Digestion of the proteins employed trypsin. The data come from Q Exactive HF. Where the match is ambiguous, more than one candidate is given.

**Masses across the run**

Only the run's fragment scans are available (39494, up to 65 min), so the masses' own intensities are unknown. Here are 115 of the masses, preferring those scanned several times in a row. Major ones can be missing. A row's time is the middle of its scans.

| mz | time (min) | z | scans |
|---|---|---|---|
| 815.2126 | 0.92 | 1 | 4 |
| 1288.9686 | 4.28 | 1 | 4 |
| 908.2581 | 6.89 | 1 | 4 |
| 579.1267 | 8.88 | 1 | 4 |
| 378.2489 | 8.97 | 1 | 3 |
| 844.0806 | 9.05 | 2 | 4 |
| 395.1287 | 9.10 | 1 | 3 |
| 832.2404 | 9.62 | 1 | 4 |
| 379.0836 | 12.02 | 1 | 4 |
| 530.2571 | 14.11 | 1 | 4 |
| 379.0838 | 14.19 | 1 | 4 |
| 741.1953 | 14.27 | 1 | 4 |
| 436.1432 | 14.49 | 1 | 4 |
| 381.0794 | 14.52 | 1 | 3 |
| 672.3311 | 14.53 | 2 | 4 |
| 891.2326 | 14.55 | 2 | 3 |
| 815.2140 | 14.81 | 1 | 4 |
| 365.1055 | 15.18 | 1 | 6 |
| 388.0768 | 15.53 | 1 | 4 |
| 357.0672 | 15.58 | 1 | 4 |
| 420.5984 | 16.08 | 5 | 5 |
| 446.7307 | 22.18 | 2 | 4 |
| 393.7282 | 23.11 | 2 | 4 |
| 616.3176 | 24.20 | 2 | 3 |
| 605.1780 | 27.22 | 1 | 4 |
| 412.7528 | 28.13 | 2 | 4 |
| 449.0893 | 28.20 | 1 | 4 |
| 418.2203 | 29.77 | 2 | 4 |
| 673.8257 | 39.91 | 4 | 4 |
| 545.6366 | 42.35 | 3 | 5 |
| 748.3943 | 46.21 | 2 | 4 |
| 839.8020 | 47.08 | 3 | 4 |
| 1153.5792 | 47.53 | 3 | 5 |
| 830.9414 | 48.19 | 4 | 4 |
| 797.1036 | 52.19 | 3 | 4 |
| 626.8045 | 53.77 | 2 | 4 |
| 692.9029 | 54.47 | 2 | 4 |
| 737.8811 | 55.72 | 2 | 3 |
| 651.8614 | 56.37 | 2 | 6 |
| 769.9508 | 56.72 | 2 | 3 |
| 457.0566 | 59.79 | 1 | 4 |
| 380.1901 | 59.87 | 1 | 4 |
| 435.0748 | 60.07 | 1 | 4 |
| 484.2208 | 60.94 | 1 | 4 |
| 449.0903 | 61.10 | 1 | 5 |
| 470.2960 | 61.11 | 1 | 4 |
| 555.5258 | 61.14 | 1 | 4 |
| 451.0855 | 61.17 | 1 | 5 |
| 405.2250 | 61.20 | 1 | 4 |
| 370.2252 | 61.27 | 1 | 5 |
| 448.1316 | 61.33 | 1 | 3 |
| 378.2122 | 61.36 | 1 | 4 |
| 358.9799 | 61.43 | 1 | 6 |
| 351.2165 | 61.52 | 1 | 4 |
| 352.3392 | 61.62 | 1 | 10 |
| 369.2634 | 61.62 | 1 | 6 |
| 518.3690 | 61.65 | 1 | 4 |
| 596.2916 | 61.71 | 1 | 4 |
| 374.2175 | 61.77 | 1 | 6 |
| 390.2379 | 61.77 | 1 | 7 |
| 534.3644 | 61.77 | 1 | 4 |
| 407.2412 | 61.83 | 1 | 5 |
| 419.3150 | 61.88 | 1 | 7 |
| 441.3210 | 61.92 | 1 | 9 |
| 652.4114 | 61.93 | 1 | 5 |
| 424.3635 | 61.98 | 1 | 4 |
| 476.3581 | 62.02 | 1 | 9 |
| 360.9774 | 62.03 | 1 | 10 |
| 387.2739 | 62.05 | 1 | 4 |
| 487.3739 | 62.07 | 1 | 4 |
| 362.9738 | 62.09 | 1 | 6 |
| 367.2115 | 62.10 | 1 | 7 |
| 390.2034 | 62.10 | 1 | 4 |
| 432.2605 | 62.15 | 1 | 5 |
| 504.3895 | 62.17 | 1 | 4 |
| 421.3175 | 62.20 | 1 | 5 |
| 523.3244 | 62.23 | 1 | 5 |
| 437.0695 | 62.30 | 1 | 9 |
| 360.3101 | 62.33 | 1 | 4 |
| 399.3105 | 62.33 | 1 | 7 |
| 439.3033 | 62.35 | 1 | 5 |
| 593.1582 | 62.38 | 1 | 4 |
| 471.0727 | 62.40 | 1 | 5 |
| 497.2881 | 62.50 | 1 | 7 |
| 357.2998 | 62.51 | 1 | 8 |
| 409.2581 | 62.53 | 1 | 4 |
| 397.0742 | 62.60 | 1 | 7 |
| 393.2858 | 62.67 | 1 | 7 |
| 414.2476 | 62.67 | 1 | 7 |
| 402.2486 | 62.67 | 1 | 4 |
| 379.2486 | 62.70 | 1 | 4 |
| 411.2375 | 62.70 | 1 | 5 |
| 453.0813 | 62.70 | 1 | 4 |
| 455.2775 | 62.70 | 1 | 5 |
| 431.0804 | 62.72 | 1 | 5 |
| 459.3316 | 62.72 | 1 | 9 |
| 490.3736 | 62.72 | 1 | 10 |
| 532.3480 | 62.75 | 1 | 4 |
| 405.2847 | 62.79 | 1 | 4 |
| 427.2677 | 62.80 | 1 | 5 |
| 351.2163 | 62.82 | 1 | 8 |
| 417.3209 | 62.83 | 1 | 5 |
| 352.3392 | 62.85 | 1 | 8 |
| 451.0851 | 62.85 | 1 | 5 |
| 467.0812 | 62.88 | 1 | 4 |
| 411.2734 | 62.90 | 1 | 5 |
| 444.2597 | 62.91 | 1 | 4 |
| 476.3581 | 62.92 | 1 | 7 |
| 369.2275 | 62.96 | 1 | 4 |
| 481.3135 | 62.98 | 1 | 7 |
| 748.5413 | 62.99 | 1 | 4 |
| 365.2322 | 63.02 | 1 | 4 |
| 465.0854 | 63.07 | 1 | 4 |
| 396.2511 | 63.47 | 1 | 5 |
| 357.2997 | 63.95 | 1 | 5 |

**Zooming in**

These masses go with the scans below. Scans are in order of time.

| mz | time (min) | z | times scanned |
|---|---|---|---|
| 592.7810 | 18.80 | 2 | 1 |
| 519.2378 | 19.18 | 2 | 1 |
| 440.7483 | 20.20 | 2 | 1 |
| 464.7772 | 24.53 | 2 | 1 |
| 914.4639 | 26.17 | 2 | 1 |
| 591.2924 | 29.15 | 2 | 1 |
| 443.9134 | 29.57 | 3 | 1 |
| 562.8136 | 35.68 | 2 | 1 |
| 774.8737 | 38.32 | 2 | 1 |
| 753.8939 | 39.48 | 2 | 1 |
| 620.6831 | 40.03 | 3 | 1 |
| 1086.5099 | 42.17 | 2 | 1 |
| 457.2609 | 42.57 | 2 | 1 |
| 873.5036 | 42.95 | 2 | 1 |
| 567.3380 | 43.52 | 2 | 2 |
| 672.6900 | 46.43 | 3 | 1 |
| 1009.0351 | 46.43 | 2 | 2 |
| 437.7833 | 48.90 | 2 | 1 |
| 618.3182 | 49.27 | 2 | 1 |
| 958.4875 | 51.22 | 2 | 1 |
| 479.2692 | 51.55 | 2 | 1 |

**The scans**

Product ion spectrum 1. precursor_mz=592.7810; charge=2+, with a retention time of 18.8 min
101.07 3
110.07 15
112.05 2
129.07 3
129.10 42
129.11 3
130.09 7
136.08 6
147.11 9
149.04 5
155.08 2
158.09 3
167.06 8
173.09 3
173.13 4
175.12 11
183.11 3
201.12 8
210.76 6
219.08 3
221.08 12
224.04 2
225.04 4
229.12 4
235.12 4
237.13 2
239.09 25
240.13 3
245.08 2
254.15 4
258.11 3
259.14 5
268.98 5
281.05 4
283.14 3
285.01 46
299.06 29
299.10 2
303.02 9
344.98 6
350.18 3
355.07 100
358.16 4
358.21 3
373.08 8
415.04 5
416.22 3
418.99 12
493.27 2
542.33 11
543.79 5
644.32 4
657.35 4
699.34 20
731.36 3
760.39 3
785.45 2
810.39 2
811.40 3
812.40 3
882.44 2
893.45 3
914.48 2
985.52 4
ID: LDEQPGEGSPR
Certainty: 90%
Ion assignments:
101.07 3 imm(Q)
110.07 15 n/a
112.05 2 n/a
129.07 3 n/a
129.10 42 n/a
129.11 3 imm(R)
130.09 7 n/a
136.08 6 n/a
147.11 9 n/a
149.04 5 n/a
155.08 2 n/a
158.09 3 y1-NH3
167.06 8 n/a
173.09 3 n/a
173.13 4 n/a
175.12 11 y1
183.11 3 n/a
201.12 8 a2
210.76 6 n/a
219.08 3 n/a
221.08 12 n/a
224.04 2 n/a
225.04 4 n/a
229.12 4 b2
235.12 4 n/a
237.13 2 n/a
239.09 25 n/a
240.13 3 n/a
245.08 2 n/a
254.15 4 n/a
258.11 3 n/a
259.14 5 n/a
268.98 5 n/a
281.05 4 n/a
283.14 3 n/a
285.01 46 n/a
299.06 29 n/a
299.10 2 n/a
303.02 9 n/a
344.98 6 n/a
350.18 3 y7++
355.07 100 n/a
358.16 4 b3
358.21 3 n/a
373.08 8 n/a
415.04 5 n/a
416.22 3 y4
418.99 12 n/a
493.27 2 n/a
542.33 11 n/a
543.79 5 n/a
644.32 4 n/a
657.35 4 n/a
699.34 20 y7
731.36 3 n/a
760.39 3 n/a
785.45 2 n/a
810.39 2 n/a
811.40 3 n/a
812.40 3 n/a
882.44 2 n/a
893.45 3 n/a
914.48 2 n/a
985.52 4 n/a
Looks chimeric with: VTAEKDPANLK [z=2] - y1 147.11, y5 542.33, b6 644.32, y6 657.35, y7 785.45, y9 985.52

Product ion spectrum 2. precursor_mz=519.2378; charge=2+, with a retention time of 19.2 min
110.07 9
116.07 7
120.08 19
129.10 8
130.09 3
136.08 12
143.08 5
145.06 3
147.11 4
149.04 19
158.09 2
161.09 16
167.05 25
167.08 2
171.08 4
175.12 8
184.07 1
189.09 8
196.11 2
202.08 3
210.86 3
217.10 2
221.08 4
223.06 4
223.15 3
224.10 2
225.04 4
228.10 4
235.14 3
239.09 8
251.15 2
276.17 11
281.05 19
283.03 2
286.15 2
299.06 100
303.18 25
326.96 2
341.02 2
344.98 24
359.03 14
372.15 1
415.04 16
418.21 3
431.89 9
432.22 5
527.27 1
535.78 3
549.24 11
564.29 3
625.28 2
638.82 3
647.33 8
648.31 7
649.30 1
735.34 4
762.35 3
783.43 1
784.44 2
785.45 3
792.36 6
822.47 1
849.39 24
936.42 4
ID: TSGGSVMDQR
Certainty: 99%
Ion assignments:
110.07 9 n/a
116.07 7 n/a
120.08 19 n/a
129.10 8 n/a
130.09 3 n/a
136.08 12 n/a
143.08 5 n/a
145.06 3 n/a
147.11 4 n/a
149.04 19 n/a
158.09 2 y1-NH3
161.09 16 a2
167.05 25 n/a
167.08 2 n/a
171.08 4 b2-H2O
175.12 8 y1
184.07 1 internal SGG-H2O
189.09 8 b2
196.11 2 n/a
202.08 3 internal SGG
210.86 3 n/a
217.10 2 n/a
221.08 4 n/a
223.06 4 n/a
223.15 3 n/a
224.10 2 n/a
225.04 4 n/a
228.10 4 b3-H2O
235.14 3 n/a
239.09 8 n/a
251.15 2 n/a
276.17 11 n/a
281.05 19 n/a
283.03 2 n/a
286.15 2 y2-NH3
299.06 100 n/a
303.18 25 y2
326.96 2 n/a
341.02 2 n/a
344.98 24 n/a
359.03 14 n/a
372.15 1 b5-H2O
415.04 16 n/a
418.21 3 y3
431.89 9 n/a
432.22 5 n/a
527.27 1 n/a
535.78 3 n/a
549.24 11 y4
564.29 3 n/a
625.28 2 n/a
638.82 3 n/a
647.33 8 n/a
648.31 7 y5
649.30 1 n/a
735.34 4 y6
762.35 3 n/a
783.43 1 n/a
784.44 2 n/a
785.45 3 n/a
792.36 6 y7
822.47 1 n/a
849.39 24 y8
936.42 4 y9

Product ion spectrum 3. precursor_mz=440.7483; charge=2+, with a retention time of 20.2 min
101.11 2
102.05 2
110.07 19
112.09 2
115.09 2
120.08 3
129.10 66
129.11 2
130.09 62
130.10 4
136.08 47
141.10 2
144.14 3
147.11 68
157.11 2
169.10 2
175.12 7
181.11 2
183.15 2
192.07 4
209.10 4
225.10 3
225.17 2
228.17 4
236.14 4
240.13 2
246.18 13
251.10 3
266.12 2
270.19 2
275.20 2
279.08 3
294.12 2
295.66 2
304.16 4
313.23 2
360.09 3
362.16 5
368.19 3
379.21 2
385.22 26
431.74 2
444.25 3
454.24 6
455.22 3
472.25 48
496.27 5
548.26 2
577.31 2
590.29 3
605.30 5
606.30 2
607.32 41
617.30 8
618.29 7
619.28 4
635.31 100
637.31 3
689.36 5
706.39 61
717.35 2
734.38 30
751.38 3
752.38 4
ID: RLDSYVK
Certainty: 98%
Ion assignments:
101.11 2 imm(K)
102.05 2 n/a
110.07 19 n/a
112.09 2 imm(R-NH3)
115.09 2 n/a
120.08 3 n/a
129.10 66 y1-H2O
129.11 2 a1
130.09 62 y1-NH3
130.10 4 n/a
136.08 47 imm(Y)
141.10 2 n/a
144.14 3 n/a
147.11 68 y1
157.11 2 n/a
169.10 2 n/a
175.12 7 n/a
181.11 2 n/a
183.15 2 n/a
192.07 4 n/a
209.10 4 n/a
225.10 3 n/a
225.17 2 n/a
228.17 4 y2-H2O
236.14 4 n/a
240.13 2 n/a
246.18 13 y2
251.10 3 internal SY
266.12 2 n/a
270.19 2 b2
275.20 2 n/a
279.08 3 n/a
294.12 2 n/a
295.66 2 n/a
304.16 4 n/a
313.23 2 n/a
360.09 3 n/a
362.16 5 n/a
368.19 3 b3-NH3
379.21 2 n/a
385.22 26 b3
431.74 2 prec-H2O++
444.25 3 n/a
454.24 6 b4-H2O
455.22 3 b4-NH3
472.25 48 b4
496.27 5 y4
548.26 2 n/a
577.31 2 n/a
590.29 3 n/a
605.30 5 n/a
606.30 2 n/a
607.32 41 a5
617.30 8 b5-H2O
618.29 7 b5-NH3
619.28 4 n/a
635.31 100 b5
637.31 3 n/a
689.36 5 n/a
706.39 61 a6
717.35 2 n/a
734.38 30 b6
751.38 3 n/a
752.38 4 n/a

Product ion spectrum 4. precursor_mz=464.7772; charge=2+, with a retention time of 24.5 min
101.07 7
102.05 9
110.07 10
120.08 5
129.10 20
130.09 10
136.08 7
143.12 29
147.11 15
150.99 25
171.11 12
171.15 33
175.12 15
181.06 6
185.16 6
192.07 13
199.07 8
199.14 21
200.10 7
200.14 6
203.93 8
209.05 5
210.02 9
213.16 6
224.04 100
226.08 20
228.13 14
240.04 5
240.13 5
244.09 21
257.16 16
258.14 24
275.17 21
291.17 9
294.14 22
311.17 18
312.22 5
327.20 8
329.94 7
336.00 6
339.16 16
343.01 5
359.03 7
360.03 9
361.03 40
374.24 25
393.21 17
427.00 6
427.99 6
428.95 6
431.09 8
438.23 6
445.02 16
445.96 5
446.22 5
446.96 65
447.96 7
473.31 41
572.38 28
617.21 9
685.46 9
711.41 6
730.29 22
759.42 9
ID: ENIVVVQK
Certainty: 98%
Ion assignments:
101.07 7 imm(Q)
102.05 9 a1
110.07 10 n/a
120.08 5 n/a
129.10 20 y1-H2O
130.09 10 y1-NH3
136.08 7 n/a
143.12 29 n/a
147.11 15 y1
150.99 25 n/a
171.11 12 n/a
171.15 33 n/a
175.12 15 n/a
181.06 6 n/a
185.16 6 n/a
192.07 13 n/a
199.07 8 n/a
199.14 21 n/a
200.10 7 n/a
200.14 6 n/a
203.93 8 n/a
209.05 5 n/a
210.02 9 n/a
213.16 6 n/a
224.04 100 n/a
226.08 20 b2-H2O
228.13 14 n/a
240.04 5 n/a
240.13 5 n/a
244.09 21 b2
257.16 16 y2-H2O
258.14 24 y2-NH3
275.17 21 y2
291.17 9 n/a
294.14 22 n/a
311.17 18 n/a
312.22 5 internal IVV
327.20 8 internal NIV
329.94 7 n/a
336.00 6 n/a
339.16 16 b3-H2O
343.01 5 n/a
359.03 7 n/a
360.03 9 n/a
361.03 40 n/a
374.24 25 y3
393.21 17 n/a
427.00 6 n/a
427.99 6 n/a
428.95 6 n/a
431.09 8 n/a
438.23 6 b4-H2O
445.02 16 n/a
445.96 5 n/a
446.22 5 n/a
446.96 65 n/a
447.96 7 n/a
473.31 41 y4
572.38 28 y5
617.21 9 n/a
685.46 9 y6
711.41 6 n/a
730.29 22 n/a
759.42 9 n/a

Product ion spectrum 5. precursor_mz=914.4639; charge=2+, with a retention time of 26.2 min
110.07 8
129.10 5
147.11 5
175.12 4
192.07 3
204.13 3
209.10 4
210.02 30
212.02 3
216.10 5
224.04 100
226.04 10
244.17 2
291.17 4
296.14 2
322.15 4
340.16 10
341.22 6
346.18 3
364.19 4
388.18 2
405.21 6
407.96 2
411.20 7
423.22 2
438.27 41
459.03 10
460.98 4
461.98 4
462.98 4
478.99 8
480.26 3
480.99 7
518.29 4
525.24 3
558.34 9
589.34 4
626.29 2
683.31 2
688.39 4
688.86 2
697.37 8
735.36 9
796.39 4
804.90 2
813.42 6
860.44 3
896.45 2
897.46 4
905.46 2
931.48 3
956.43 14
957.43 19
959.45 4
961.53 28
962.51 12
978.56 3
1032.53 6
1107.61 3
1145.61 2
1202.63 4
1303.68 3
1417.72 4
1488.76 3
ID: TTHANTGITAGDVALNSGK
Certainty: 50%
Other contenders: TTHANTGITAGDVAINSGK (confidence 50%)
Leucine and isoleucine cannot be told apart here.
Ion assignments under the best match:
110.07 8 imm(H)
129.10 5 y1-H2O
147.11 5 y1
175.12 4 n/a
192.07 3 n/a
204.13 3 y2
209.10 4 n/a
210.02 30 n/a
212.02 3 n/a
216.10 5 n/a
224.04 100 n/a
226.04 10 n/a
244.17 2 n/a
291.17 4 y3
296.14 2 n/a
322.15 4 b3-H2O
340.16 10 b3
341.22 6 n/a
346.18 3 n/a
364.19 4 n/a
388.18 2 y4-NH3
405.21 6 y4
407.96 2 n/a
411.20 7 b4
423.22 2 n/a
438.27 41 n/a
459.03 10 n/a
460.98 4 n/a
461.98 4 n/a
462.98 4 n/a
478.99 8 n/a
480.26 3 n/a
480.99 7 n/a
518.29 4 y5
525.24 3 b5
558.34 9 n/a
589.34 4 n/a
626.29 2 b6
683.31 2 b7
688.39 4 y7
688.86 2 n/a
697.37 8 n/a
735.36 9 n/a
796.39 4 b8
804.90 2 y17-NH3++
813.42 6 y17++
860.44 3 y9
896.45 2 n/a
897.46 4 n/a
905.46 2 prec-H2O++
931.48 3 y10
956.43 14 n/a
957.43 19 n/a
959.45 4 n/a
961.53 28 n/a
962.51 12 n/a
978.56 3 n/a
1032.53 6 y11
1107.61 3 n/a
1145.61 2 y12
1202.63 4 y13
1303.68 3 y14
1417.72 4 y15
1488.76 3 y16

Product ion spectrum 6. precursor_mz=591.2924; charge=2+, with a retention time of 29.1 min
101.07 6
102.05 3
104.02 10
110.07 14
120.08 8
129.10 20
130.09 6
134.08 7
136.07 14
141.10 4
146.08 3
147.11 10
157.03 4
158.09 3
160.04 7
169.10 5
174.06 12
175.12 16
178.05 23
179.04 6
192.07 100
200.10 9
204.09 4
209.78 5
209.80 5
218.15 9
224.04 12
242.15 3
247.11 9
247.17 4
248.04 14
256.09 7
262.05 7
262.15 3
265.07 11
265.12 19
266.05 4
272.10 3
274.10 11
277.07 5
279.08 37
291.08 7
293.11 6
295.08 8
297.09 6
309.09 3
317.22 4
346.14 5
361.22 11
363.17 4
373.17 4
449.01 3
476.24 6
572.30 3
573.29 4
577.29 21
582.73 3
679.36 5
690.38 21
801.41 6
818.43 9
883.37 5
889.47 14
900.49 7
ID: EYAQLTDVSR
Certainty: 99%
Ion assignments:
101.07 6 imm(Q)
102.05 3 a1
104.02 10 n/a
110.07 14 n/a
120.08 8 n/a
129.10 20 n/a
130.09 6 n/a
134.08 7 n/a
136.07 14 imm(Y)
141.10 4 n/a
146.08 3 n/a
147.11 10 n/a
157.03 4 n/a
158.09 3 y1-NH3
160.04 7 n/a
169.10 5 n/a
174.06 12 n/a
175.12 16 y1
178.05 23 n/a
179.04 6 n/a
192.07 100 n/a
200.10 9 n/a
204.09 4 n/a
209.78 5 n/a
209.80 5 n/a
218.15 9 n/a
224.04 12 n/a
242.15 3 n/a
247.11 9 n/a
247.17 4 n/a
248.04 14 n/a
256.09 7 n/a
262.05 7 n/a
262.15 3 y2
265.07 11 n/a
265.12 19 a2
266.05 4 n/a
272.10 3 n/a
274.10 11 n/a
277.07 5 n/a
279.08 37 n/a
291.08 7 n/a
293.11 6 b2
295.08 8 n/a
297.09 6 n/a
309.09 3 n/a
317.22 4 n/a
346.14 5 b3-H2O
361.22 11 y3
363.17 4 internal YAQ
373.17 4 n/a
449.01 3 n/a
476.24 6 y4
572.30 3 n/a
573.29 4 n/a
577.29 21 y5
582.73 3 n/a
679.36 5 n/a
690.38 21 y6
801.41 6 y7-NH3
818.43 9 y7
883.37 5 n/a
889.47 14 y8
900.49 7 n/a

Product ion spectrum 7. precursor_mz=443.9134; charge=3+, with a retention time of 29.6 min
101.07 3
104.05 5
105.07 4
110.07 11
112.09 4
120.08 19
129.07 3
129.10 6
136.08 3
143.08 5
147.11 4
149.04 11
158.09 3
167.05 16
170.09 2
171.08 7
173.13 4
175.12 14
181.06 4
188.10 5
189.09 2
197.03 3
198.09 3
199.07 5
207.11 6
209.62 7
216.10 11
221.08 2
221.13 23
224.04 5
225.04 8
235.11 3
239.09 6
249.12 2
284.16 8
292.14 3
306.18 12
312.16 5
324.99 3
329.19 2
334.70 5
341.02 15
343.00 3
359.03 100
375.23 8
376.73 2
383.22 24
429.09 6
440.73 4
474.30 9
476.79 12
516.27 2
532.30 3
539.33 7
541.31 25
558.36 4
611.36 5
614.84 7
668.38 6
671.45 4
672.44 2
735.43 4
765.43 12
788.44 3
ID: TFESIGRPLPGR
Certainty: 99%
Ion assignments:
101.07 3 n/a
104.05 5 n/a
105.07 4 n/a
110.07 11 n/a
112.09 4 imm(R-NH3)
120.08 19 imm(F)
129.07 3 n/a
129.10 6 n/a
136.08 3 n/a
143.08 5 n/a
147.11 4 n/a
149.04 11 n/a
158.09 3 y1-NH3
167.05 16 n/a
170.09 2 n/a
171.08 7 n/a
173.13 4 n/a
175.12 14 y1
181.06 4 n/a
188.10 5 n/a
189.09 2 n/a
197.03 3 n/a
198.09 3 n/a
199.07 5 n/a
207.11 6 n/a
209.62 7 n/a
216.10 11 n/a
221.08 2 n/a
221.13 23 a2
224.04 5 n/a
225.04 8 n/a
235.11 3 n/a
239.09 6 n/a
249.12 2 b2
284.16 8 n/a
292.14 3 n/a
306.18 12 n/a
312.16 5 n/a
324.99 3 n/a
329.19 2 y3
334.70 5 n/a
341.02 15 n/a
343.00 3 n/a
359.03 100 n/a
375.23 8 n/a
376.73 2 y7++
383.22 24 n/a
429.09 6 n/a
440.73 4 n/a
474.30 9 n/a
476.79 12 y9++
516.27 2 n/a
532.30 3 y10-H2O++
539.33 7 y5
541.31 25 y10++
558.36 4 n/a
611.36 5 n/a
614.84 7 y11++
668.38 6 n/a
671.45 4 n/a
672.44 2 n/a
735.43 4 y7-NH3
765.43 12 n/a
788.44 3 n/a
Looks chimeric with: NTSFDPGHVSIR [z=3] - b2 216.10, y3 375.23, y4 474.30, y5 611.36, y6 668.38, y7 765.43

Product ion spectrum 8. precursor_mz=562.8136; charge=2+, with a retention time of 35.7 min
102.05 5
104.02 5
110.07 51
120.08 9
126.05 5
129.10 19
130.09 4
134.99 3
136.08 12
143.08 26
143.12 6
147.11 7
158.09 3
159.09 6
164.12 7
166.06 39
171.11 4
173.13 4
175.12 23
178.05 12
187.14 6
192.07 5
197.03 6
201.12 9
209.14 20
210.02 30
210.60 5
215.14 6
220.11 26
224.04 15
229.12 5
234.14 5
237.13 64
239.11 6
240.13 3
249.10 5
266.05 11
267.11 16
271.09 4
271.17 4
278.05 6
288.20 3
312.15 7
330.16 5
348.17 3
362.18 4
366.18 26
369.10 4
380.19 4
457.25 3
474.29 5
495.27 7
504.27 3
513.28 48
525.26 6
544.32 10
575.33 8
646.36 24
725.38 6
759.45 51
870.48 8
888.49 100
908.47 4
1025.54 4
ID: VHELATWLR
Certainty: 99%
Ion assignments:
102.05 5 imm(E)
104.02 5 n/a
110.07 51 imm(H)
120.08 9 n/a
126.05 5 n/a
129.10 19 n/a
130.09 4 n/a
134.99 3 n/a
136.08 12 n/a
143.08 26 n/a
143.12 6 n/a
147.11 7 n/a
158.09 3 y1-NH3
159.09 6 imm(W)
164.12 7 n/a
166.06 39 n/a
171.11 4 n/a
173.13 4 n/a
175.12 23 y1
178.05 12 n/a
187.14 6 n/a
192.07 5 n/a
197.03 6 n/a
201.12 9 n/a
209.14 20 a2
210.02 30 n/a
210.60 5 n/a
215.14 6 n/a
220.11 26 n/a
224.04 15 n/a
229.12 5 n/a
234.14 5 n/a
237.13 64 b2
239.11 6 internal HE-CO
240.13 3 b4++
249.10 5 internal HE-H2O
266.05 11 n/a
267.11 16 internal HE
271.09 4 n/a
271.17 4 y2-NH3
278.05 6 n/a
288.20 3 y2
312.15 7 n/a
330.16 5 n/a
348.17 3 b3-H2O
362.18 4 n/a
366.18 26 b3
369.10 4 n/a
380.19 4 internal HEL
457.25 3 y3-NH3
474.29 5 y3
495.27 7 n/a
504.27 3 y8-H2O++
513.28 48 y8++
525.26 6 n/a
544.32 10 n/a
575.33 8 y4
646.36 24 y5
725.38 6 n/a
759.45 51 y6
870.48 8 y7-H2O
888.49 100 y7
908.47 4 n/a
1025.54 4 n/a

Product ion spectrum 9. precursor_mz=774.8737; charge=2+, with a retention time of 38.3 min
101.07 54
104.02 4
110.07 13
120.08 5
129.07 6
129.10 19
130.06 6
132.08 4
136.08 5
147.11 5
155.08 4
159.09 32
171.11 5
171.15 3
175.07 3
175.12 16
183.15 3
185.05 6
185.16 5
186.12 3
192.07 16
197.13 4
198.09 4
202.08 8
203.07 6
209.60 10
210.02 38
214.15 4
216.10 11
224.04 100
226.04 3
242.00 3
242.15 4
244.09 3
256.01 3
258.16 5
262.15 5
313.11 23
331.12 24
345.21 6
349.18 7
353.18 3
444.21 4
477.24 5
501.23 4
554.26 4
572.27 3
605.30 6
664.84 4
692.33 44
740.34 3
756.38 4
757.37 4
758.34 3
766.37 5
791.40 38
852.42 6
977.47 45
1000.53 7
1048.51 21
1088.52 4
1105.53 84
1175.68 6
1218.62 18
ID: DSQIGAWVSQQSSR
Certainty: 99%
Ion assignments:
101.07 54 imm(Q)
104.02 4 n/a
110.07 13 n/a
120.08 5 n/a
129.07 6 internal GA
129.10 19 n/a
130.06 6 n/a
132.08 4 n/a
136.08 5 n/a
147.11 5 n/a
155.08 4 n/a
159.09 32 imm(W)
171.11 5 internal IG
171.15 3 n/a
175.07 3 a2
175.12 16 y1
183.15 3 n/a
185.05 6 b2-H2O
185.16 5 n/a
186.12 3 n/a
192.07 16 n/a
197.13 4 n/a
198.09 4 internal SQ-H2O
202.08 8 n/a
203.07 6 b2
209.60 10 n/a
210.02 38 n/a
214.15 4 internal QI-CO
216.10 11 internal SQ
224.04 100 n/a
226.04 3 n/a
242.00 3 n/a
242.15 4 internal QI
244.09 3 n/a
256.01 3 n/a
258.16 5 n/a
262.15 5 y2
313.11 23 b3-H2O
331.12 24 b3
345.21 6 n/a
349.18 7 y3
353.18 3 n/a
444.21 4 b4
477.24 5 y4
501.23 4 b5
554.26 4 n/a
572.27 3 b6
605.30 6 y5
664.84 4 y12-H2O++
692.33 44 y6
740.34 3 n/a
756.38 4 n/a
757.37 4 n/a
758.34 3 b7
766.37 5 n/a
791.40 38 y7
852.42 6 n/a
977.47 45 y8
1000.53 7 n/a
1048.51 21 y9
1088.52 4 y10-NH3
1105.53 84 y10
1175.68 6 n/a
1218.62 18 y11

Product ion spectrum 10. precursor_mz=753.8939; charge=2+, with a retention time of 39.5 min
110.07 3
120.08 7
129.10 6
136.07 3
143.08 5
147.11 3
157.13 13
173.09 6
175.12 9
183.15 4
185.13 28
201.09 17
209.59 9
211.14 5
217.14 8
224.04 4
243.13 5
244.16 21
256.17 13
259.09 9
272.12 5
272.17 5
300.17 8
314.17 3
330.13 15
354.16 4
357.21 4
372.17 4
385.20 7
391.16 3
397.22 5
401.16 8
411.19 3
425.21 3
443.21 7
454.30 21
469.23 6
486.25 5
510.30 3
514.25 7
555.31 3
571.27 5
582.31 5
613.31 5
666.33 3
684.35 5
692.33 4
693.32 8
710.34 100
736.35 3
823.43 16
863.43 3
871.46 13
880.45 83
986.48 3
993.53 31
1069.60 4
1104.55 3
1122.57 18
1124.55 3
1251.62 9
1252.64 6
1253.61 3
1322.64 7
ID: LAAEELGLPTSSYR
Certainty: 99%
Ion assignments:
110.07 3 n/a
120.08 7 n/a
129.10 6 n/a
136.07 3 imm(Y)
143.08 5 internal AA
147.11 3 n/a
157.13 13 a2
173.09 6 internal AE-CO
175.12 9 y1
183.15 4 internal LP-CO
185.13 28 b2
201.09 17 internal AE
209.59 9 n/a
211.14 5 internal LP
217.14 8 n/a
224.04 4 n/a
243.13 5 internal EL
244.16 21 n/a
256.17 13 b3
259.09 9 internal EE
272.12 5 internal AAE
272.17 5 n/a
300.17 8 n/a
314.17 3 n/a
330.13 15 internal AEE
354.16 4 internal EEL-H2O
357.21 4 a4
372.17 4 internal EEL
385.20 7 b4
391.16 3 n/a
397.22 5 n/a
401.16 8 internal AAEE
411.19 3 n/a
425.21 3 y3
443.21 7 internal AEEL
454.30 21 n/a
469.23 6 n/a
486.25 5 a5
510.30 3 n/a
514.25 7 b5
555.31 3 n/a
571.27 5 n/a
582.31 5 n/a
613.31 5 n/a
666.33 3 n/a
684.35 5 b7
692.33 4 y6-H2O
693.32 8 y6-NH3
710.34 100 y6
736.35 3 n/a
823.43 16 y7
863.43 3 y8-NH3
871.46 13 n/a
880.45 83 y8
986.48 3 n/a
993.53 31 y9
1069.60 4 n/a
1104.55 3 n/a
1122.57 18 y10
1124.55 3 n/a
1251.62 9 y11
1252.64 6 n/a
1253.61 3 n/a
1322.64 7 y12

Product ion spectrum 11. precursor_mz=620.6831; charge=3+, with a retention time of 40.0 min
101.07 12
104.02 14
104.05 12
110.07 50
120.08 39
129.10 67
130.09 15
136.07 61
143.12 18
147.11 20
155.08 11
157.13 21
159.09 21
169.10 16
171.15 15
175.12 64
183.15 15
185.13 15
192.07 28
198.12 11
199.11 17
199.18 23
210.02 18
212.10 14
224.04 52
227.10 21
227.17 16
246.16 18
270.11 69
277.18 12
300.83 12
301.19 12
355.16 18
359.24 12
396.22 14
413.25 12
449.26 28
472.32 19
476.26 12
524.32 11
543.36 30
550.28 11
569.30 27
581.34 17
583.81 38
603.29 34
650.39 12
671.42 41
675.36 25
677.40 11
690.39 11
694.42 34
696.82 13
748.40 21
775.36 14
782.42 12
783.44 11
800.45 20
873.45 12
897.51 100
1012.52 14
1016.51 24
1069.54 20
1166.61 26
ID: GLKNPALPGDPEQALLAR
Certainty: 99%
Ion assignments:
101.07 12 imm(Q)
104.02 14 n/a
104.05 12 n/a
110.07 50 n/a
120.08 39 n/a
129.10 67 n/a
130.09 15 n/a
136.07 61 n/a
143.12 18 a2
147.11 20 n/a
155.08 11 n/a
157.13 21 n/a
159.09 21 n/a
169.10 16 n/a
171.15 15 n/a
175.12 64 y1
183.15 15 n/a
185.13 15 n/a
192.07 28 n/a
198.12 11 b4-H2O++
199.11 17 n/a
199.18 23 n/a
210.02 18 n/a
212.10 14 n/a
224.04 52 n/a
227.10 21 n/a
227.17 16 n/a
246.16 18 y2
270.11 69 internal PGD
277.18 12 n/a
300.83 12 n/a
301.19 12 n/a
355.16 18 internal PEQ
359.24 12 y3
396.22 14 b4-NH3
413.25 12 b4
449.26 28 y8++
472.32 19 y4
476.26 12 n/a
524.32 11 n/a
543.36 30 y5
550.28 11 n/a
569.30 27 n/a
581.34 17 b6
583.81 38 y11++
603.29 34 n/a
650.39 12 n/a
671.42 41 y6
675.36 25 n/a
677.40 11 b7-NH3
690.39 11 n/a
694.42 34 b7
696.82 13 n/a
748.40 21 n/a
775.36 14 n/a
782.42 12 n/a
783.44 11 y7-NH3
800.45 20 y7
873.45 12 n/a
897.51 100 y8
1012.52 14 n/a
1016.51 24 n/a
1069.54 20 n/a
1166.61 26 y11

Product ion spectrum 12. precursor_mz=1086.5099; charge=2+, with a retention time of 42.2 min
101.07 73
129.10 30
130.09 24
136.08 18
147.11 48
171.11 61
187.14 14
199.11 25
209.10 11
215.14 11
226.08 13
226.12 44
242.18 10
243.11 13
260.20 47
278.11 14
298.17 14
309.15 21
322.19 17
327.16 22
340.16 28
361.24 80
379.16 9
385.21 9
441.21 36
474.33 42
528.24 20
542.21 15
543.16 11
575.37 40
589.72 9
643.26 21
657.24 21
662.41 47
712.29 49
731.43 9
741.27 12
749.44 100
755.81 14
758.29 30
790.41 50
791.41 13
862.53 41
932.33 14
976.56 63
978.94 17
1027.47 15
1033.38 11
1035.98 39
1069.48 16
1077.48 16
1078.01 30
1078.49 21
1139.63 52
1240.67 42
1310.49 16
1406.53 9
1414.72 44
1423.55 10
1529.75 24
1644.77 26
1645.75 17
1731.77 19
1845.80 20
ID: TPQNSDDC[+71.0371]TYNLSSTLTLK
Certainty: 90%
Ion assignments:
101.07 73 imm(Q)
129.10 30 y1-H2O
130.09 24 y1-NH3
136.08 18 imm(Y)
147.11 48 y1
171.11 61 a2
187.14 14 internal TL-CO
199.11 25 b2
209.10 11 n/a
215.14 11 internal TL
226.08 13 n/a
226.12 44 internal PQ
242.18 10 y2-H2O
243.11 13 internal QN
260.20 47 y2
278.11 14 internal YN
298.17 14 n/a
309.15 21 b3-H2O
322.19 17 n/a
327.16 22 b3
340.16 28 internal PQN
361.24 80 y3
379.16 9 internal TYN
385.21 9 n/a
441.21 36 b4
474.33 42 y4
528.24 20 b5
542.21 15 n/a
543.16 11 n/a
575.37 40 y5
589.72 9 n/a
643.26 21 b6
657.24 21 internal PQNSDD
662.41 47 y6
712.29 49 n/a
731.43 9 y7-H2O
741.27 12 b7-NH3
749.44 100 y7
755.81 14 n/a
758.29 30 b7
790.41 50 n/a
791.41 13 n/a
862.53 41 y8
932.33 14 b8
976.56 63 y9
978.94 17 y17-NH3++
1027.47 15 y18-NH3++
1033.38 11 b9
1035.98 39 y18++
1069.48 16 n/a
1077.48 16 n/a
1078.01 30 prec-NH3++
1078.49 21 n/a
1139.63 52 y10
1240.67 42 y11
1310.49 16 b11
1406.53 9 b12-NH3
1414.72 44 y12
1423.55 10 b12
1529.75 24 y13
1644.77 26 y14
1645.75 17 n/a
1731.77 19 n/a
1845.80 20 n/a

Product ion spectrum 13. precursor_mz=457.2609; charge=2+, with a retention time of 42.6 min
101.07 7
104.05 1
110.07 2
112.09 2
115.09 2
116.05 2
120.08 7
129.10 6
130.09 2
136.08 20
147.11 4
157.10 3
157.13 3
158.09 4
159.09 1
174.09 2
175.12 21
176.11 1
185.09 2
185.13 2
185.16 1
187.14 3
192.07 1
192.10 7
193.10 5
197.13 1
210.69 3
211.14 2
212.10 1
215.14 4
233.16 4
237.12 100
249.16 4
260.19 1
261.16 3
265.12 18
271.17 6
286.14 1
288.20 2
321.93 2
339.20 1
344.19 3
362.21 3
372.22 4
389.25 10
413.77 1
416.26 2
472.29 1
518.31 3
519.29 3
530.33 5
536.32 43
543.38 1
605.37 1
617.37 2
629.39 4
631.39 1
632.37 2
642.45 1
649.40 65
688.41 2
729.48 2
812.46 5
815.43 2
ID: TYIFTLR
Certainty: 99%
Ion assignments:
101.07 7 n/a
104.05 1 n/a
110.07 2 n/a
112.09 2 imm(R-NH3)
115.09 2 n/a
116.05 2 n/a
120.08 7 imm(F)
129.10 6 n/a
130.09 2 n/a
136.08 20 imm(Y)
147.11 4 n/a
157.10 3 n/a
157.13 3 n/a
158.09 4 y1-NH3
159.09 1 n/a
174.09 2 n/a
175.12 21 y1
176.11 1 n/a
185.09 2 n/a
185.13 2 n/a
185.16 1 n/a
187.14 3 internal TL-CO
192.07 1 n/a
192.10 7 n/a
193.10 5 n/a
197.13 1 internal TL-H2O
210.69 3 n/a
211.14 2 n/a
212.10 1 n/a
215.14 4 internal TL
233.16 4 internal IF-CO
237.12 100 a2
249.16 4 n/a
260.19 1 n/a
261.16 3 internal IF
265.12 18 b2
271.17 6 y2-NH3
286.14 1 n/a
288.20 2 y2
321.93 2 n/a
339.20 1 n/a
344.19 3 internal IFT-H2O
362.21 3 internal IFT
372.22 4 y3-NH3
389.25 10 y3
413.77 1 n/a
416.26 2 n/a
472.29 1 n/a
518.31 3 y4-H2O
519.29 3 y4-NH3
530.33 5 n/a
536.32 43 y4
543.38 1 n/a
605.37 1 n/a
617.37 2 n/a
629.39 4 n/a
631.39 1 y5-H2O
632.37 2 y5-NH3
642.45 1 n/a
649.40 65 y5
688.41 2 n/a
729.48 2 n/a
812.46 5 y6
815.43 2 n/a

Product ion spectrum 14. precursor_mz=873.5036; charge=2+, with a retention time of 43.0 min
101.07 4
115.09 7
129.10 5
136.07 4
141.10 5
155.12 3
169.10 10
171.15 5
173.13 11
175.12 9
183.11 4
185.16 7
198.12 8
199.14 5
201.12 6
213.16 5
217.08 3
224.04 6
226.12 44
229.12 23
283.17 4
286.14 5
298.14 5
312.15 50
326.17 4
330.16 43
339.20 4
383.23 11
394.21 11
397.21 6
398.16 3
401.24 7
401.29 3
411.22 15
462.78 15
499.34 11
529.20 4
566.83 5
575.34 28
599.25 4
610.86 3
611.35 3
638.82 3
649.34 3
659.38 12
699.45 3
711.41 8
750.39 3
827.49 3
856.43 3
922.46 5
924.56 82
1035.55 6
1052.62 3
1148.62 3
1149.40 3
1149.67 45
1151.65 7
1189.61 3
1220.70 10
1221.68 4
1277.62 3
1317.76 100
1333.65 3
ID: LDTVPAPQPGAGQLLLR
Certainty: 90%
Ion assignments:
101.07 4 imm(Q)
115.09 7 n/a
129.10 5 n/a
136.07 4 n/a
141.10 5 internal PA-CO
155.12 3 n/a
169.10 10 internal PA
171.15 5 n/a
173.13 11 n/a
175.12 9 y1
183.11 4 n/a
185.16 7 n/a
198.12 8 internal PQ-CO
199.14 5 n/a
201.12 6 a2
213.16 5 n/a
217.08 3 internal DT
224.04 6 n/a
226.12 44 internal PQ
229.12 23 b2
283.17 4 n/a
286.14 5 n/a
298.14 5 n/a
312.15 50 b3-H2O
326.17 4 n/a
330.16 43 b3
339.20 4 n/a
383.23 11 n/a
394.21 11 internal PAPQ
397.21 6 n/a
398.16 3 n/a
401.24 7 n/a
401.29 3 y3
411.22 15 b4-H2O
462.78 15 y9++
499.34 11 n/a
529.20 4 n/a
566.83 5 y11-NH3++
575.34 28 y11++
599.25 4 n/a
610.86 3 y12++
611.35 3 n/a
638.82 3 n/a
649.34 3 n/a
659.38 12 y13++
699.45 3 y6
711.41 8 n/a
750.39 3 n/a
827.49 3 n/a
856.43 3 n/a
922.46 5 n/a
924.56 82 y9
1035.55 6 n/a
1052.62 3 y10
1148.62 3 n/a
1149.40 3 n/a
1149.67 45 y11
1151.65 7 n/a
1189.61 3 n/a
1220.70 10 y12
1221.68 4 n/a
1277.62 3 n/a
1317.76 100 y13
1333.65 3 n/a

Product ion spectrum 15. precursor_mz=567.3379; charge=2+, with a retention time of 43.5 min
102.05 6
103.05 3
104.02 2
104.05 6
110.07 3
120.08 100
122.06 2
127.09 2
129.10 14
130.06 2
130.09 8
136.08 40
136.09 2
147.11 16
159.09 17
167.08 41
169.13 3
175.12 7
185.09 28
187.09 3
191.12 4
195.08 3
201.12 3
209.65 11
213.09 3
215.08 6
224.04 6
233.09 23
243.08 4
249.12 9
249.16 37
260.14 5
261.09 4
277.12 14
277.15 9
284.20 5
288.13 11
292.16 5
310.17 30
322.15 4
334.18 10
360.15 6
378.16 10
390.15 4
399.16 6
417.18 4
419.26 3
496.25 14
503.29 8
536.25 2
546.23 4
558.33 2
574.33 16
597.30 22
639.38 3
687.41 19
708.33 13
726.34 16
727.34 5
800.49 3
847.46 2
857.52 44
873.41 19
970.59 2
ID: YIGLLASQLR
Certainty: 99%
Ion assignments:
102.05 6 n/a
103.05 3 n/a
104.02 2 n/a
104.05 6 n/a
110.07 3 n/a
120.08 100 n/a
122.06 2 n/a
127.09 2 n/a
129.10 14 n/a
130.06 2 n/a
130.09 8 n/a
136.08 40 imm(Y)
136.09 2 n/a
147.11 16 n/a
159.09 17 n/a
167.08 41 n/a
169.13 3 n/a
175.12 7 y1
185.09 28 n/a
187.09 3 n/a
191.12 4 n/a
195.08 3 n/a
201.12 3 n/a
209.65 11 n/a
213.09 3 n/a
215.08 6 n/a
224.04 6 n/a
233.09 23 n/a
243.08 4 n/a
249.12 9 n/a
249.16 37 a2
260.14 5 n/a
261.09 4 n/a
277.12 14 n/a
277.15 9 b2
284.20 5 internal IGL
288.13 11 n/a
292.16 5 n/a
310.17 30 n/a
322.15 4 n/a
334.18 10 b3
360.15 6 n/a
378.16 10 n/a
390.15 4 n/a
399.16 6 n/a
417.18 4 n/a
419.26 3 n/a
496.25 14 n/a
503.29 8 y4
536.25 2 n/a
546.23 4 n/a
558.33 2 prec-H2O++
574.33 16 y5
597.30 22 n/a
639.38 3 n/a
687.41 19 y6
708.33 13 n/a
726.34 16 n/a
727.34 5 n/a
800.49 3 y7
847.46 2 n/a
857.52 44 y8
873.41 19 n/a
970.59 2 y9
Looks chimeric with: EMFETWYK [z=2] - y1 147.11, b2 261.09, y2 310.17, y3 496.25, y4 597.30, y5 726.34, y6 873.41

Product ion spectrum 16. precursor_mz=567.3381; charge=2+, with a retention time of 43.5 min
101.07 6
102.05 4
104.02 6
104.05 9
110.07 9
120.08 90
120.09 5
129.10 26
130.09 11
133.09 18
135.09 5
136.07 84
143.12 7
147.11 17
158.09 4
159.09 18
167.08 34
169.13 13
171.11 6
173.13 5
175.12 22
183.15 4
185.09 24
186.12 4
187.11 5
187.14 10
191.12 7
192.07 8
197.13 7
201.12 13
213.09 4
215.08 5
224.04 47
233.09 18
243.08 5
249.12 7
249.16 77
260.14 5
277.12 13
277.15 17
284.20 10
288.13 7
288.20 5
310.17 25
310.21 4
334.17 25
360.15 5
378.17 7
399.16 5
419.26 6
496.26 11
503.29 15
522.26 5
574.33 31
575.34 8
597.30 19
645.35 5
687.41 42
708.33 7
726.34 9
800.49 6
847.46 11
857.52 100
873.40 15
Same precursor as scan 15 and at about the same time. Recurring here: scan 15's b2, b3, y1, y4, y5, y6, y7 and y8.
ID: YIGLLASQLR
Certainty: 99%
Ion assignments:
101.07 6 imm(Q)
102.05 4 n/a
104.02 6 n/a
104.05 9 n/a
110.07 9 n/a
120.08 90 n/a
120.09 5 n/a
129.10 26 n/a
130.09 11 n/a
133.09 18 n/a
135.09 5 n/a
136.07 84 imm(Y)
143.12 7 internal IG-CO
147.11 17 n/a
158.09 4 y1-NH3
159.09 18 n/a
167.08 34 n/a
169.13 13 n/a
171.11 6 internal IG
173.13 5 n/a
175.12 22 y1
183.15 4 n/a
185.09 24 n/a
186.12 4 n/a
187.11 5 n/a
187.14 10 n/a
191.12 7 n/a
192.07 8 n/a
197.13 7 n/a
201.12 13 n/a
213.09 4 n/a
215.08 5 n/a
224.04 47 n/a
233.09 18 n/a
243.08 5 n/a
249.12 7 n/a
249.16 77 a2
260.14 5 n/a
277.12 13 n/a
277.15 17 b2
284.20 10 internal IGL
288.13 7 n/a
288.20 5 y2
310.17 25 n/a
310.21 4 n/a
334.17 25 b3
360.15 5 n/a
378.17 7 n/a
399.16 5 n/a
419.26 6 n/a
496.26 11 n/a
503.29 15 y4
522.26 5 n/a
574.33 31 y5
575.34 8 n/a
597.30 19 n/a
645.35 5 n/a
687.41 42 y6
708.33 7 n/a
726.34 9 n/a
800.49 6 y7
847.46 11 n/a
857.52 100 y8
873.40 15 n/a

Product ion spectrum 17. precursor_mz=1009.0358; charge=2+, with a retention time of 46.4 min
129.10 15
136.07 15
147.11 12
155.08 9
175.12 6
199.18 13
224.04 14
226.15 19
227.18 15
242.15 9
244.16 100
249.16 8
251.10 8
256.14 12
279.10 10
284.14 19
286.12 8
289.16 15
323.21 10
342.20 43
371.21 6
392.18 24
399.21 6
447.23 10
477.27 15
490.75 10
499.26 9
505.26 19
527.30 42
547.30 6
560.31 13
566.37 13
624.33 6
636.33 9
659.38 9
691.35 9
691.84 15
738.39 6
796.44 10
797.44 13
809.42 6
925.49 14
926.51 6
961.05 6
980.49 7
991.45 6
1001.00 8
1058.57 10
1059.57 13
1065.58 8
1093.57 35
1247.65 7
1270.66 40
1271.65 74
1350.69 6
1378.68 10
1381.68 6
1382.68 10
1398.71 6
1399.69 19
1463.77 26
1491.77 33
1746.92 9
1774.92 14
ID: ILDYIQPDYVHVLSQGR via the M+1 peak
Certainty: 99%
Ion assignments:
129.10 15 n/a
136.07 15 imm(Y)
147.11 12 n/a
155.08 9 n/a
175.12 6 y1
199.18 13 a2
224.04 14 n/a
226.15 19 n/a
227.18 15 b2
242.15 9 n/a
244.16 100 n/a
249.16 8 n/a
251.10 8 n/a
256.14 12 n/a
279.10 10 n/a
284.14 19 n/a
286.12 8 n/a
289.16 15 n/a
323.21 10 n/a
342.20 43 b3
371.21 6 n/a
392.18 24 internal LDY
399.21 6 n/a
447.23 10 y4
477.27 15 a4
490.75 10 n/a
499.26 9 internal YVHV
505.26 19 b4
527.30 42 n/a
547.30 6 n/a
560.31 13 y5
566.37 13 n/a
624.33 6 n/a
636.33 9 n/a
659.38 9 y6
691.35 9 y12-NH3++
691.84 15 n/a
738.39 6 n/a
796.44 10 y7
797.44 13 y7 isotope
809.42 6 n/a
925.49 14 n/a
926.51 6 n/a
961.05 6 n/a
980.49 7 n/a
991.45 6 n/a
1001.00 8 n/a
1058.57 10 y9
1059.57 13 y9 isotope
1065.58 8 n/a
1093.57 35 n/a
1247.65 7 n/a
1270.66 40 y11
1271.65 74 y11 isotope
1350.69 6 n/a
1378.68 10 n/a
1381.68 6 y12-NH3
1382.68 10 y12-NH3 isotope
1398.71 6 y12
1399.69 19 n/a
1463.77 26 n/a
1491.77 33 n/a
1746.92 9 n/a
1774.92 14 n/a

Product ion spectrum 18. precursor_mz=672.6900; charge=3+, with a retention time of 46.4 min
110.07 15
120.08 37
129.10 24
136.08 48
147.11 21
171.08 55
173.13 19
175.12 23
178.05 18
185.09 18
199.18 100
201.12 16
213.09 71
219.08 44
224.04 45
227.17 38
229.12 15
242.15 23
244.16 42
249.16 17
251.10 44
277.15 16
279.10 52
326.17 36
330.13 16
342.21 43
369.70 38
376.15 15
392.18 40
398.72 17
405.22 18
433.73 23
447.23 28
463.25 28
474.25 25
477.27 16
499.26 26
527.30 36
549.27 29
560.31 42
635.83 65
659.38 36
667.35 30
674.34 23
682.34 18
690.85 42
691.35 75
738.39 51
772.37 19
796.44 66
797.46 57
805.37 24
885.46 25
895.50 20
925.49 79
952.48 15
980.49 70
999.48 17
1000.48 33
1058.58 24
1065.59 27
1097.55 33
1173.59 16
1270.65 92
ID: ILDYIQPDYVHVLSQGR
Certainty: 99%
Ion assignments:
110.07 15 imm(H)
120.08 37 n/a
129.10 24 n/a
136.08 48 imm(Y)
147.11 21 n/a
171.08 55 n/a
173.13 19 n/a
175.12 23 y1
178.05 18 n/a
185.09 18 n/a
199.18 100 a2
201.12 16 n/a
213.09 71 n/a
219.08 44 n/a
224.04 45 n/a
227.17 38 b2
229.12 15 n/a
242.15 23 n/a
244.16 42 n/a
249.16 17 n/a
251.10 44 n/a
277.15 16 n/a
279.10 52 n/a
326.17 36 n/a
330.13 16 n/a
342.21 43 b3
369.70 38 n/a
376.15 15 internal PDY
392.18 40 internal LDY
398.72 17 y7++
405.22 18 n/a
433.73 23 n/a
447.23 28 y4
463.25 28 n/a
474.25 25 n/a
477.27 16 n/a
499.26 26 n/a
527.30 36 n/a
549.27 29 n/a
560.31 42 y5
635.83 65 y11++
659.38 36 y6
667.35 30 n/a
674.34 23 n/a
682.34 18 n/a
690.85 42 y12-H2O++
691.35 75 y12-NH3++
738.39 51 n/a
772.37 19 n/a
796.44 66 y7
797.46 57 n/a
805.37 24 n/a
885.46 25 n/a
895.50 20 y8
925.49 79 n/a
952.48 15 n/a
980.49 70 n/a
999.48 17 n/a
1000.48 33 n/a
1058.58 24 y9
1065.59 27 n/a
1097.55 33 n/a
1173.59 16 y10
1270.65 92 y11
Looks chimeric with: RAEAAPAAAGGGLPGMLPWPK [z=3] - y1 147.11, y2 244.16, b5 499.26, y4 527.30, b7 667.35, b8 738.39, y8 925.49, b12 980.49

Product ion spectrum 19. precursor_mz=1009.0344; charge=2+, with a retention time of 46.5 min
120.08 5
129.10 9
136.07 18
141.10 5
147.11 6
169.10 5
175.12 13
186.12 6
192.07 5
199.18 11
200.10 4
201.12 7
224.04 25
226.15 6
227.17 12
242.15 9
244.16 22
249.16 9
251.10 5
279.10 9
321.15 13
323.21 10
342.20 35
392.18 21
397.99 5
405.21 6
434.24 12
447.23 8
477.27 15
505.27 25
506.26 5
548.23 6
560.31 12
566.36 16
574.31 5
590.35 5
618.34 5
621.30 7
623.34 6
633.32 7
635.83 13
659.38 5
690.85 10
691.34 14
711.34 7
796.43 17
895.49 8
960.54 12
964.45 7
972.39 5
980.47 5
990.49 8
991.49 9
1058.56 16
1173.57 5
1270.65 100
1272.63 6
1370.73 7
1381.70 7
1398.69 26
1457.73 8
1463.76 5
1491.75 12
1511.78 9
ID: ILDYIQPDYVHVLSQGR via the M+1 peak
Certainty: 99%
Ion assignments:
120.08 5 n/a
129.10 9 n/a
136.07 18 imm(Y)
141.10 5 n/a
147.11 6 n/a
169.10 5 n/a
175.12 13 y1
186.12 6 n/a
192.07 5 n/a
199.18 11 a2
200.10 4 n/a
201.12 7 internal LS
224.04 25 n/a
226.15 6 n/a
227.17 12 b2
242.15 9 n/a
244.16 22 n/a
249.16 9 n/a
251.10 5 n/a
279.10 9 n/a
321.15 13 n/a
323.21 10 n/a
342.20 35 b3
392.18 21 internal LDY
397.99 5 n/a
405.21 6 internal YIQ
434.24 12 n/a
447.23 8 y4
477.27 15 a4
505.27 25 b4
506.26 5 n/a
548.23 6 n/a
560.31 12 y5
566.36 16 n/a
574.31 5 n/a
590.35 5 a5
618.34 5 b5
621.30 7 n/a
623.34 6 n/a
633.32 7 n/a
635.83 13 y11++
659.38 5 y6
690.85 10 y12-H2O++
691.34 14 y12-NH3++
711.34 7 internal PDYVHV
796.43 17 y7
895.49 8 y8
960.54 12 n/a
964.45 7 n/a
972.39 5 n/a
980.47 5 n/a
990.49 8 n/a
991.49 9 n/a
1058.56 16 y9
1173.57 5 y10
1270.65 100 y11
1272.63 6 n/a
1370.73 7 n/a
1381.70 7 y12-NH3
1398.69 26 y12
1457.73 8 n/a
1463.76 5 n/a
1491.75 12 n/a
1511.78 9 y13

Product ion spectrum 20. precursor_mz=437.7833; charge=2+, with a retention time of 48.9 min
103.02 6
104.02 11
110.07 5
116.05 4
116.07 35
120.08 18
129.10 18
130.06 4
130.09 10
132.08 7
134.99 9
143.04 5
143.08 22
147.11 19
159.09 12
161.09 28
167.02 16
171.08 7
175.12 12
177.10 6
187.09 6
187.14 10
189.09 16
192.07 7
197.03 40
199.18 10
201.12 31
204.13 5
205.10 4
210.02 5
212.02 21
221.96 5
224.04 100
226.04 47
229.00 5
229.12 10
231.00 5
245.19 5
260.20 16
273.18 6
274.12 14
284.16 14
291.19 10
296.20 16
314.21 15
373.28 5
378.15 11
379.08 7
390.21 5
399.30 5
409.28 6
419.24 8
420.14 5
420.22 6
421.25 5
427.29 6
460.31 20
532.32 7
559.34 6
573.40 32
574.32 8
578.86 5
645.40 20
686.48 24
ID: STLLSLLK
Certainty: 99%
Ion assignments:
103.02 6 n/a
104.02 11 n/a
110.07 5 n/a
116.05 4 n/a
116.07 35 n/a
120.08 18 n/a
129.10 18 y1-H2O
130.06 4 n/a
130.09 10 y1-NH3
132.08 7 n/a
134.99 9 n/a
143.04 5 n/a
143.08 22 n/a
147.11 19 y1
159.09 12 n/a
161.09 28 a2
167.02 16 n/a
171.08 7 b2-H2O
175.12 12 n/a
177.10 6 n/a
187.09 6 n/a
187.14 10 n/a
189.09 16 b2
192.07 7 n/a
197.03 40 n/a
199.18 10 n/a
201.12 31 n/a
204.13 5 n/a
205.10 4 n/a
210.02 5 n/a
212.02 21 n/a
221.96 5 n/a
224.04 100 n/a
226.04 47 n/a
229.00 5 n/a
229.12 10 n/a
231.00 5 n/a
245.19 5 n/a
260.20 16 y2
273.18 6 n/a
274.12 14 n/a
284.16 14 b3-H2O
291.19 10 n/a
296.20 16 internal LLS-H2O
314.21 15 internal LLS
373.28 5 y3
378.15 11 n/a
379.08 7 n/a
390.21 5 n/a
399.30 5 n/a
409.28 6 n/a
419.24 8 n/a
420.14 5 n/a
420.22 6 n/a
421.25 5 n/a
427.29 6 internal LLSL
460.31 20 y4
532.32 7 n/a
559.34 6 n/a
573.40 32 y5
574.32 8 n/a
578.86 5 n/a
645.40 20 n/a
686.48 24 y6

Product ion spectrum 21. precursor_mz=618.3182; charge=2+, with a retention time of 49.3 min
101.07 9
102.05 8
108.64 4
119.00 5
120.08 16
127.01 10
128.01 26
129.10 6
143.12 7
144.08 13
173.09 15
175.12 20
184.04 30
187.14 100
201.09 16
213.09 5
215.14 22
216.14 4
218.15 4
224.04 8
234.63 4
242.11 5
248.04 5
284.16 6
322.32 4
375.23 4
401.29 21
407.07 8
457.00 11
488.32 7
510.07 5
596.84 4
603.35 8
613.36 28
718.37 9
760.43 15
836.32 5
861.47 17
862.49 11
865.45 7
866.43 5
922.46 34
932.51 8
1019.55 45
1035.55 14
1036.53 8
ID: AELGFDDLLSR
Certainty: 99%
Ion assignments:
101.07 9 n/a
102.05 8 imm(E)
108.64 4 n/a
119.00 5 n/a
120.08 16 imm(F)
127.01 10 n/a
128.01 26 n/a
129.10 6 n/a
143.12 7 n/a
144.08 13 n/a
173.09 15 a2
175.12 20 y1
184.04 30 n/a
187.14 100 n/a
201.09 16 b2
213.09 5 n/a
215.14 22 n/a
216.14 4 n/a
218.15 4 n/a
224.04 8 n/a
234.63 4 n/a
242.11 5 n/a
248.04 5 n/a
284.16 6 n/a
322.32 4 n/a
375.23 4 y3
401.29 21 n/a
407.07 8 n/a
457.00 11 n/a
488.32 7 y4
510.07 5 n/a
596.84 4 n/a
603.35 8 y5
613.36 28 n/a
718.37 9 y6
760.43 15 n/a
836.32 5 n/a
861.47 17 n/a
862.49 11 n/a
865.45 7 y7
866.43 5 n/a
922.46 34 y8
932.51 8 n/a
1019.55 45 n/a
1035.55 14 y9
1036.53 8 n/a
Looks chimeric with: TLSATFPDILR [z=2] - b2 215.14, y3 401.29, y5 613.36, y6 760.43, y7 861.47, y8 932.51, y9 1019.55

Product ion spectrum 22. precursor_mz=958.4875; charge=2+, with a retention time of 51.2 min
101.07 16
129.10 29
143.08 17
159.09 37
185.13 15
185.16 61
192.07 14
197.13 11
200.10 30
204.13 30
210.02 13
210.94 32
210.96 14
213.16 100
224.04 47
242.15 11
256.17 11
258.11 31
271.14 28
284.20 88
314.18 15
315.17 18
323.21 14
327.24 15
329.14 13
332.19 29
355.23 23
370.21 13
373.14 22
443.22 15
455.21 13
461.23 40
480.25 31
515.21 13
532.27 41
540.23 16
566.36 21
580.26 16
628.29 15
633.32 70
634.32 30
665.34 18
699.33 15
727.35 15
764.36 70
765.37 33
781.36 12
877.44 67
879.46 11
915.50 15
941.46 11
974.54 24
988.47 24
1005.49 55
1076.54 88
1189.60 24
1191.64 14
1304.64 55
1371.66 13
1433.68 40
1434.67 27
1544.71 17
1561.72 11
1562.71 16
ID: VLAAQEDLAQLMTAEQGK
Certainty: 90%
Ion assignments:
101.07 16 imm(Q)
129.10 29 y1-H2O
143.08 17 internal AA
159.09 37 n/a
185.13 15 internal LA
185.16 61 a2
192.07 14 n/a
197.13 11 n/a
200.10 30 internal AQ
204.13 30 y2
210.02 13 n/a
210.94 32 n/a
210.96 14 n/a
213.16 100 b2
224.04 47 n/a
242.15 11 internal QL
256.17 11 internal LAA
258.11 31 internal QE
271.14 28 internal AAQ
284.20 88 b3
314.18 15 y3-H2O
315.17 18 y3-NH3
323.21 14 n/a
327.24 15 a4
329.14 13 internal AQE
332.19 29 y3
355.23 23 b4
370.21 13 n/a
373.14 22 n/a
443.22 15 y4-H2O
455.21 13 n/a
461.23 40 y4
480.25 31 n/a
515.21 13 n/a
532.27 41 y5
540.23 16 n/a
566.36 21 n/a
580.26 16 n/a
628.29 15 n/a
633.32 70 y6
634.32 30 n/a
665.34 18 n/a
699.33 15 n/a
727.35 15 b7
764.36 70 y7
765.37 33 n/a
781.36 12 n/a
877.44 67 y8
879.46 11 n/a
915.50 15 n/a
941.46 11 n/a
974.54 24 n/a
988.47 24 y9-NH3
1005.49 55 y9
1076.54 88 y10
1189.60 24 n/a
1191.64 14 n/a
1304.64 55 y12
1371.66 13 n/a
1433.68 40 y13
1434.67 27 n/a
1544.71 17 y14-NH3
1561.72 11 n/a
1562.71 16 n/a

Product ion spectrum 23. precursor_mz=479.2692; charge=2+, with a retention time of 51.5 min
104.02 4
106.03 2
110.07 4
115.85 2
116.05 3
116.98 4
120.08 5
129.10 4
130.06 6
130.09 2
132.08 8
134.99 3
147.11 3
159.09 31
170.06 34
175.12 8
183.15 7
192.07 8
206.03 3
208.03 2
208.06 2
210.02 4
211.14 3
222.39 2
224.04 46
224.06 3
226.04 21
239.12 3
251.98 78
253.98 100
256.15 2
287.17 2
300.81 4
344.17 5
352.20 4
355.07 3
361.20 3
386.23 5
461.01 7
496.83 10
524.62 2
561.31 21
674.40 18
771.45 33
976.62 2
ID: WPLSIWR
Certainty: 90%
Ion assignments:
104.02 4 n/a
106.03 2 n/a
110.07 4 n/a
115.85 2 n/a
116.05 3 n/a
116.98 4 n/a
120.08 5 n/a
129.10 4 n/a
130.06 6 n/a
130.09 2 n/a
132.08 8 n/a
134.99 3 n/a
147.11 3 n/a
159.09 31 imm(W)
170.06 34 n/a
175.12 8 y1
183.15 7 n/a
192.07 8 n/a
206.03 3 n/a
208.03 2 n/a
208.06 2 n/a
210.02 4 n/a
211.14 3 n/a
222.39 2 n/a
224.04 46 n/a
224.06 3 n/a
226.04 21 n/a
239.12 3 n/a
251.98 78 n/a
253.98 100 n/a
256.15 2 a2
287.17 2 n/a
300.81 4 n/a
344.17 5 y2-NH3
352.20 4 n/a
355.07 3 n/a
361.20 3 y2
386.23 5 y6++
461.01 7 n/a
496.83 10 n/a
524.62 2 n/a
561.31 21 y4
674.40 18 y5
771.45 33 y6
976.62 2 n/a

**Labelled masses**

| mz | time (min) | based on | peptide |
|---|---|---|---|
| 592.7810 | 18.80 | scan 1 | LDEQPGEGSPR |
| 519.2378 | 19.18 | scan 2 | TSGGSVMDQR |
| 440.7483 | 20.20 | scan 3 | RLDSYVK |
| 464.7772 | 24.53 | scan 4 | ENIVVVQK |
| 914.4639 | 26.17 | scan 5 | TTHANTGITAGDVALNSGK (I or L uncertain) |
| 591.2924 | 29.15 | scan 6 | EYAQLTDVSR |
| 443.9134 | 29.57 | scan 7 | TFESIGRPLPGR |
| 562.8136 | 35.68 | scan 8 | VHELATWLR |
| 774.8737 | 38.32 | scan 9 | DSQIGAWVSQQSSR |
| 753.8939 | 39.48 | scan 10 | LAAEELGLPTSSYR |
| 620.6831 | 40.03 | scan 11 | GLKNPALPGDPEQALLAR |
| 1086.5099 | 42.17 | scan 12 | TPQNSDDC[+71.0371]TYNLSSTLTLK |
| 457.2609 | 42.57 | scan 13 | TYIFTLR |
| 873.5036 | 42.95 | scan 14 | LDTVPAPQPGAGQLLLR |
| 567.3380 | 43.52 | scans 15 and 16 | YIGLLASQLR |
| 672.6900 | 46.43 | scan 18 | ILDYIQPDYVHVLSQGR |
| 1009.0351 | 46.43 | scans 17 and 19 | ILDYIQPDYVHVLSQGR via the M+1 peak |
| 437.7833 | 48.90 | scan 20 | STLLSLLK |
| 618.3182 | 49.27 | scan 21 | AELGFDDLLSR |
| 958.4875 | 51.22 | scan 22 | VLAAQEDLAQLMTAEQGK |
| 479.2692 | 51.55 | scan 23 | WPLSIWR |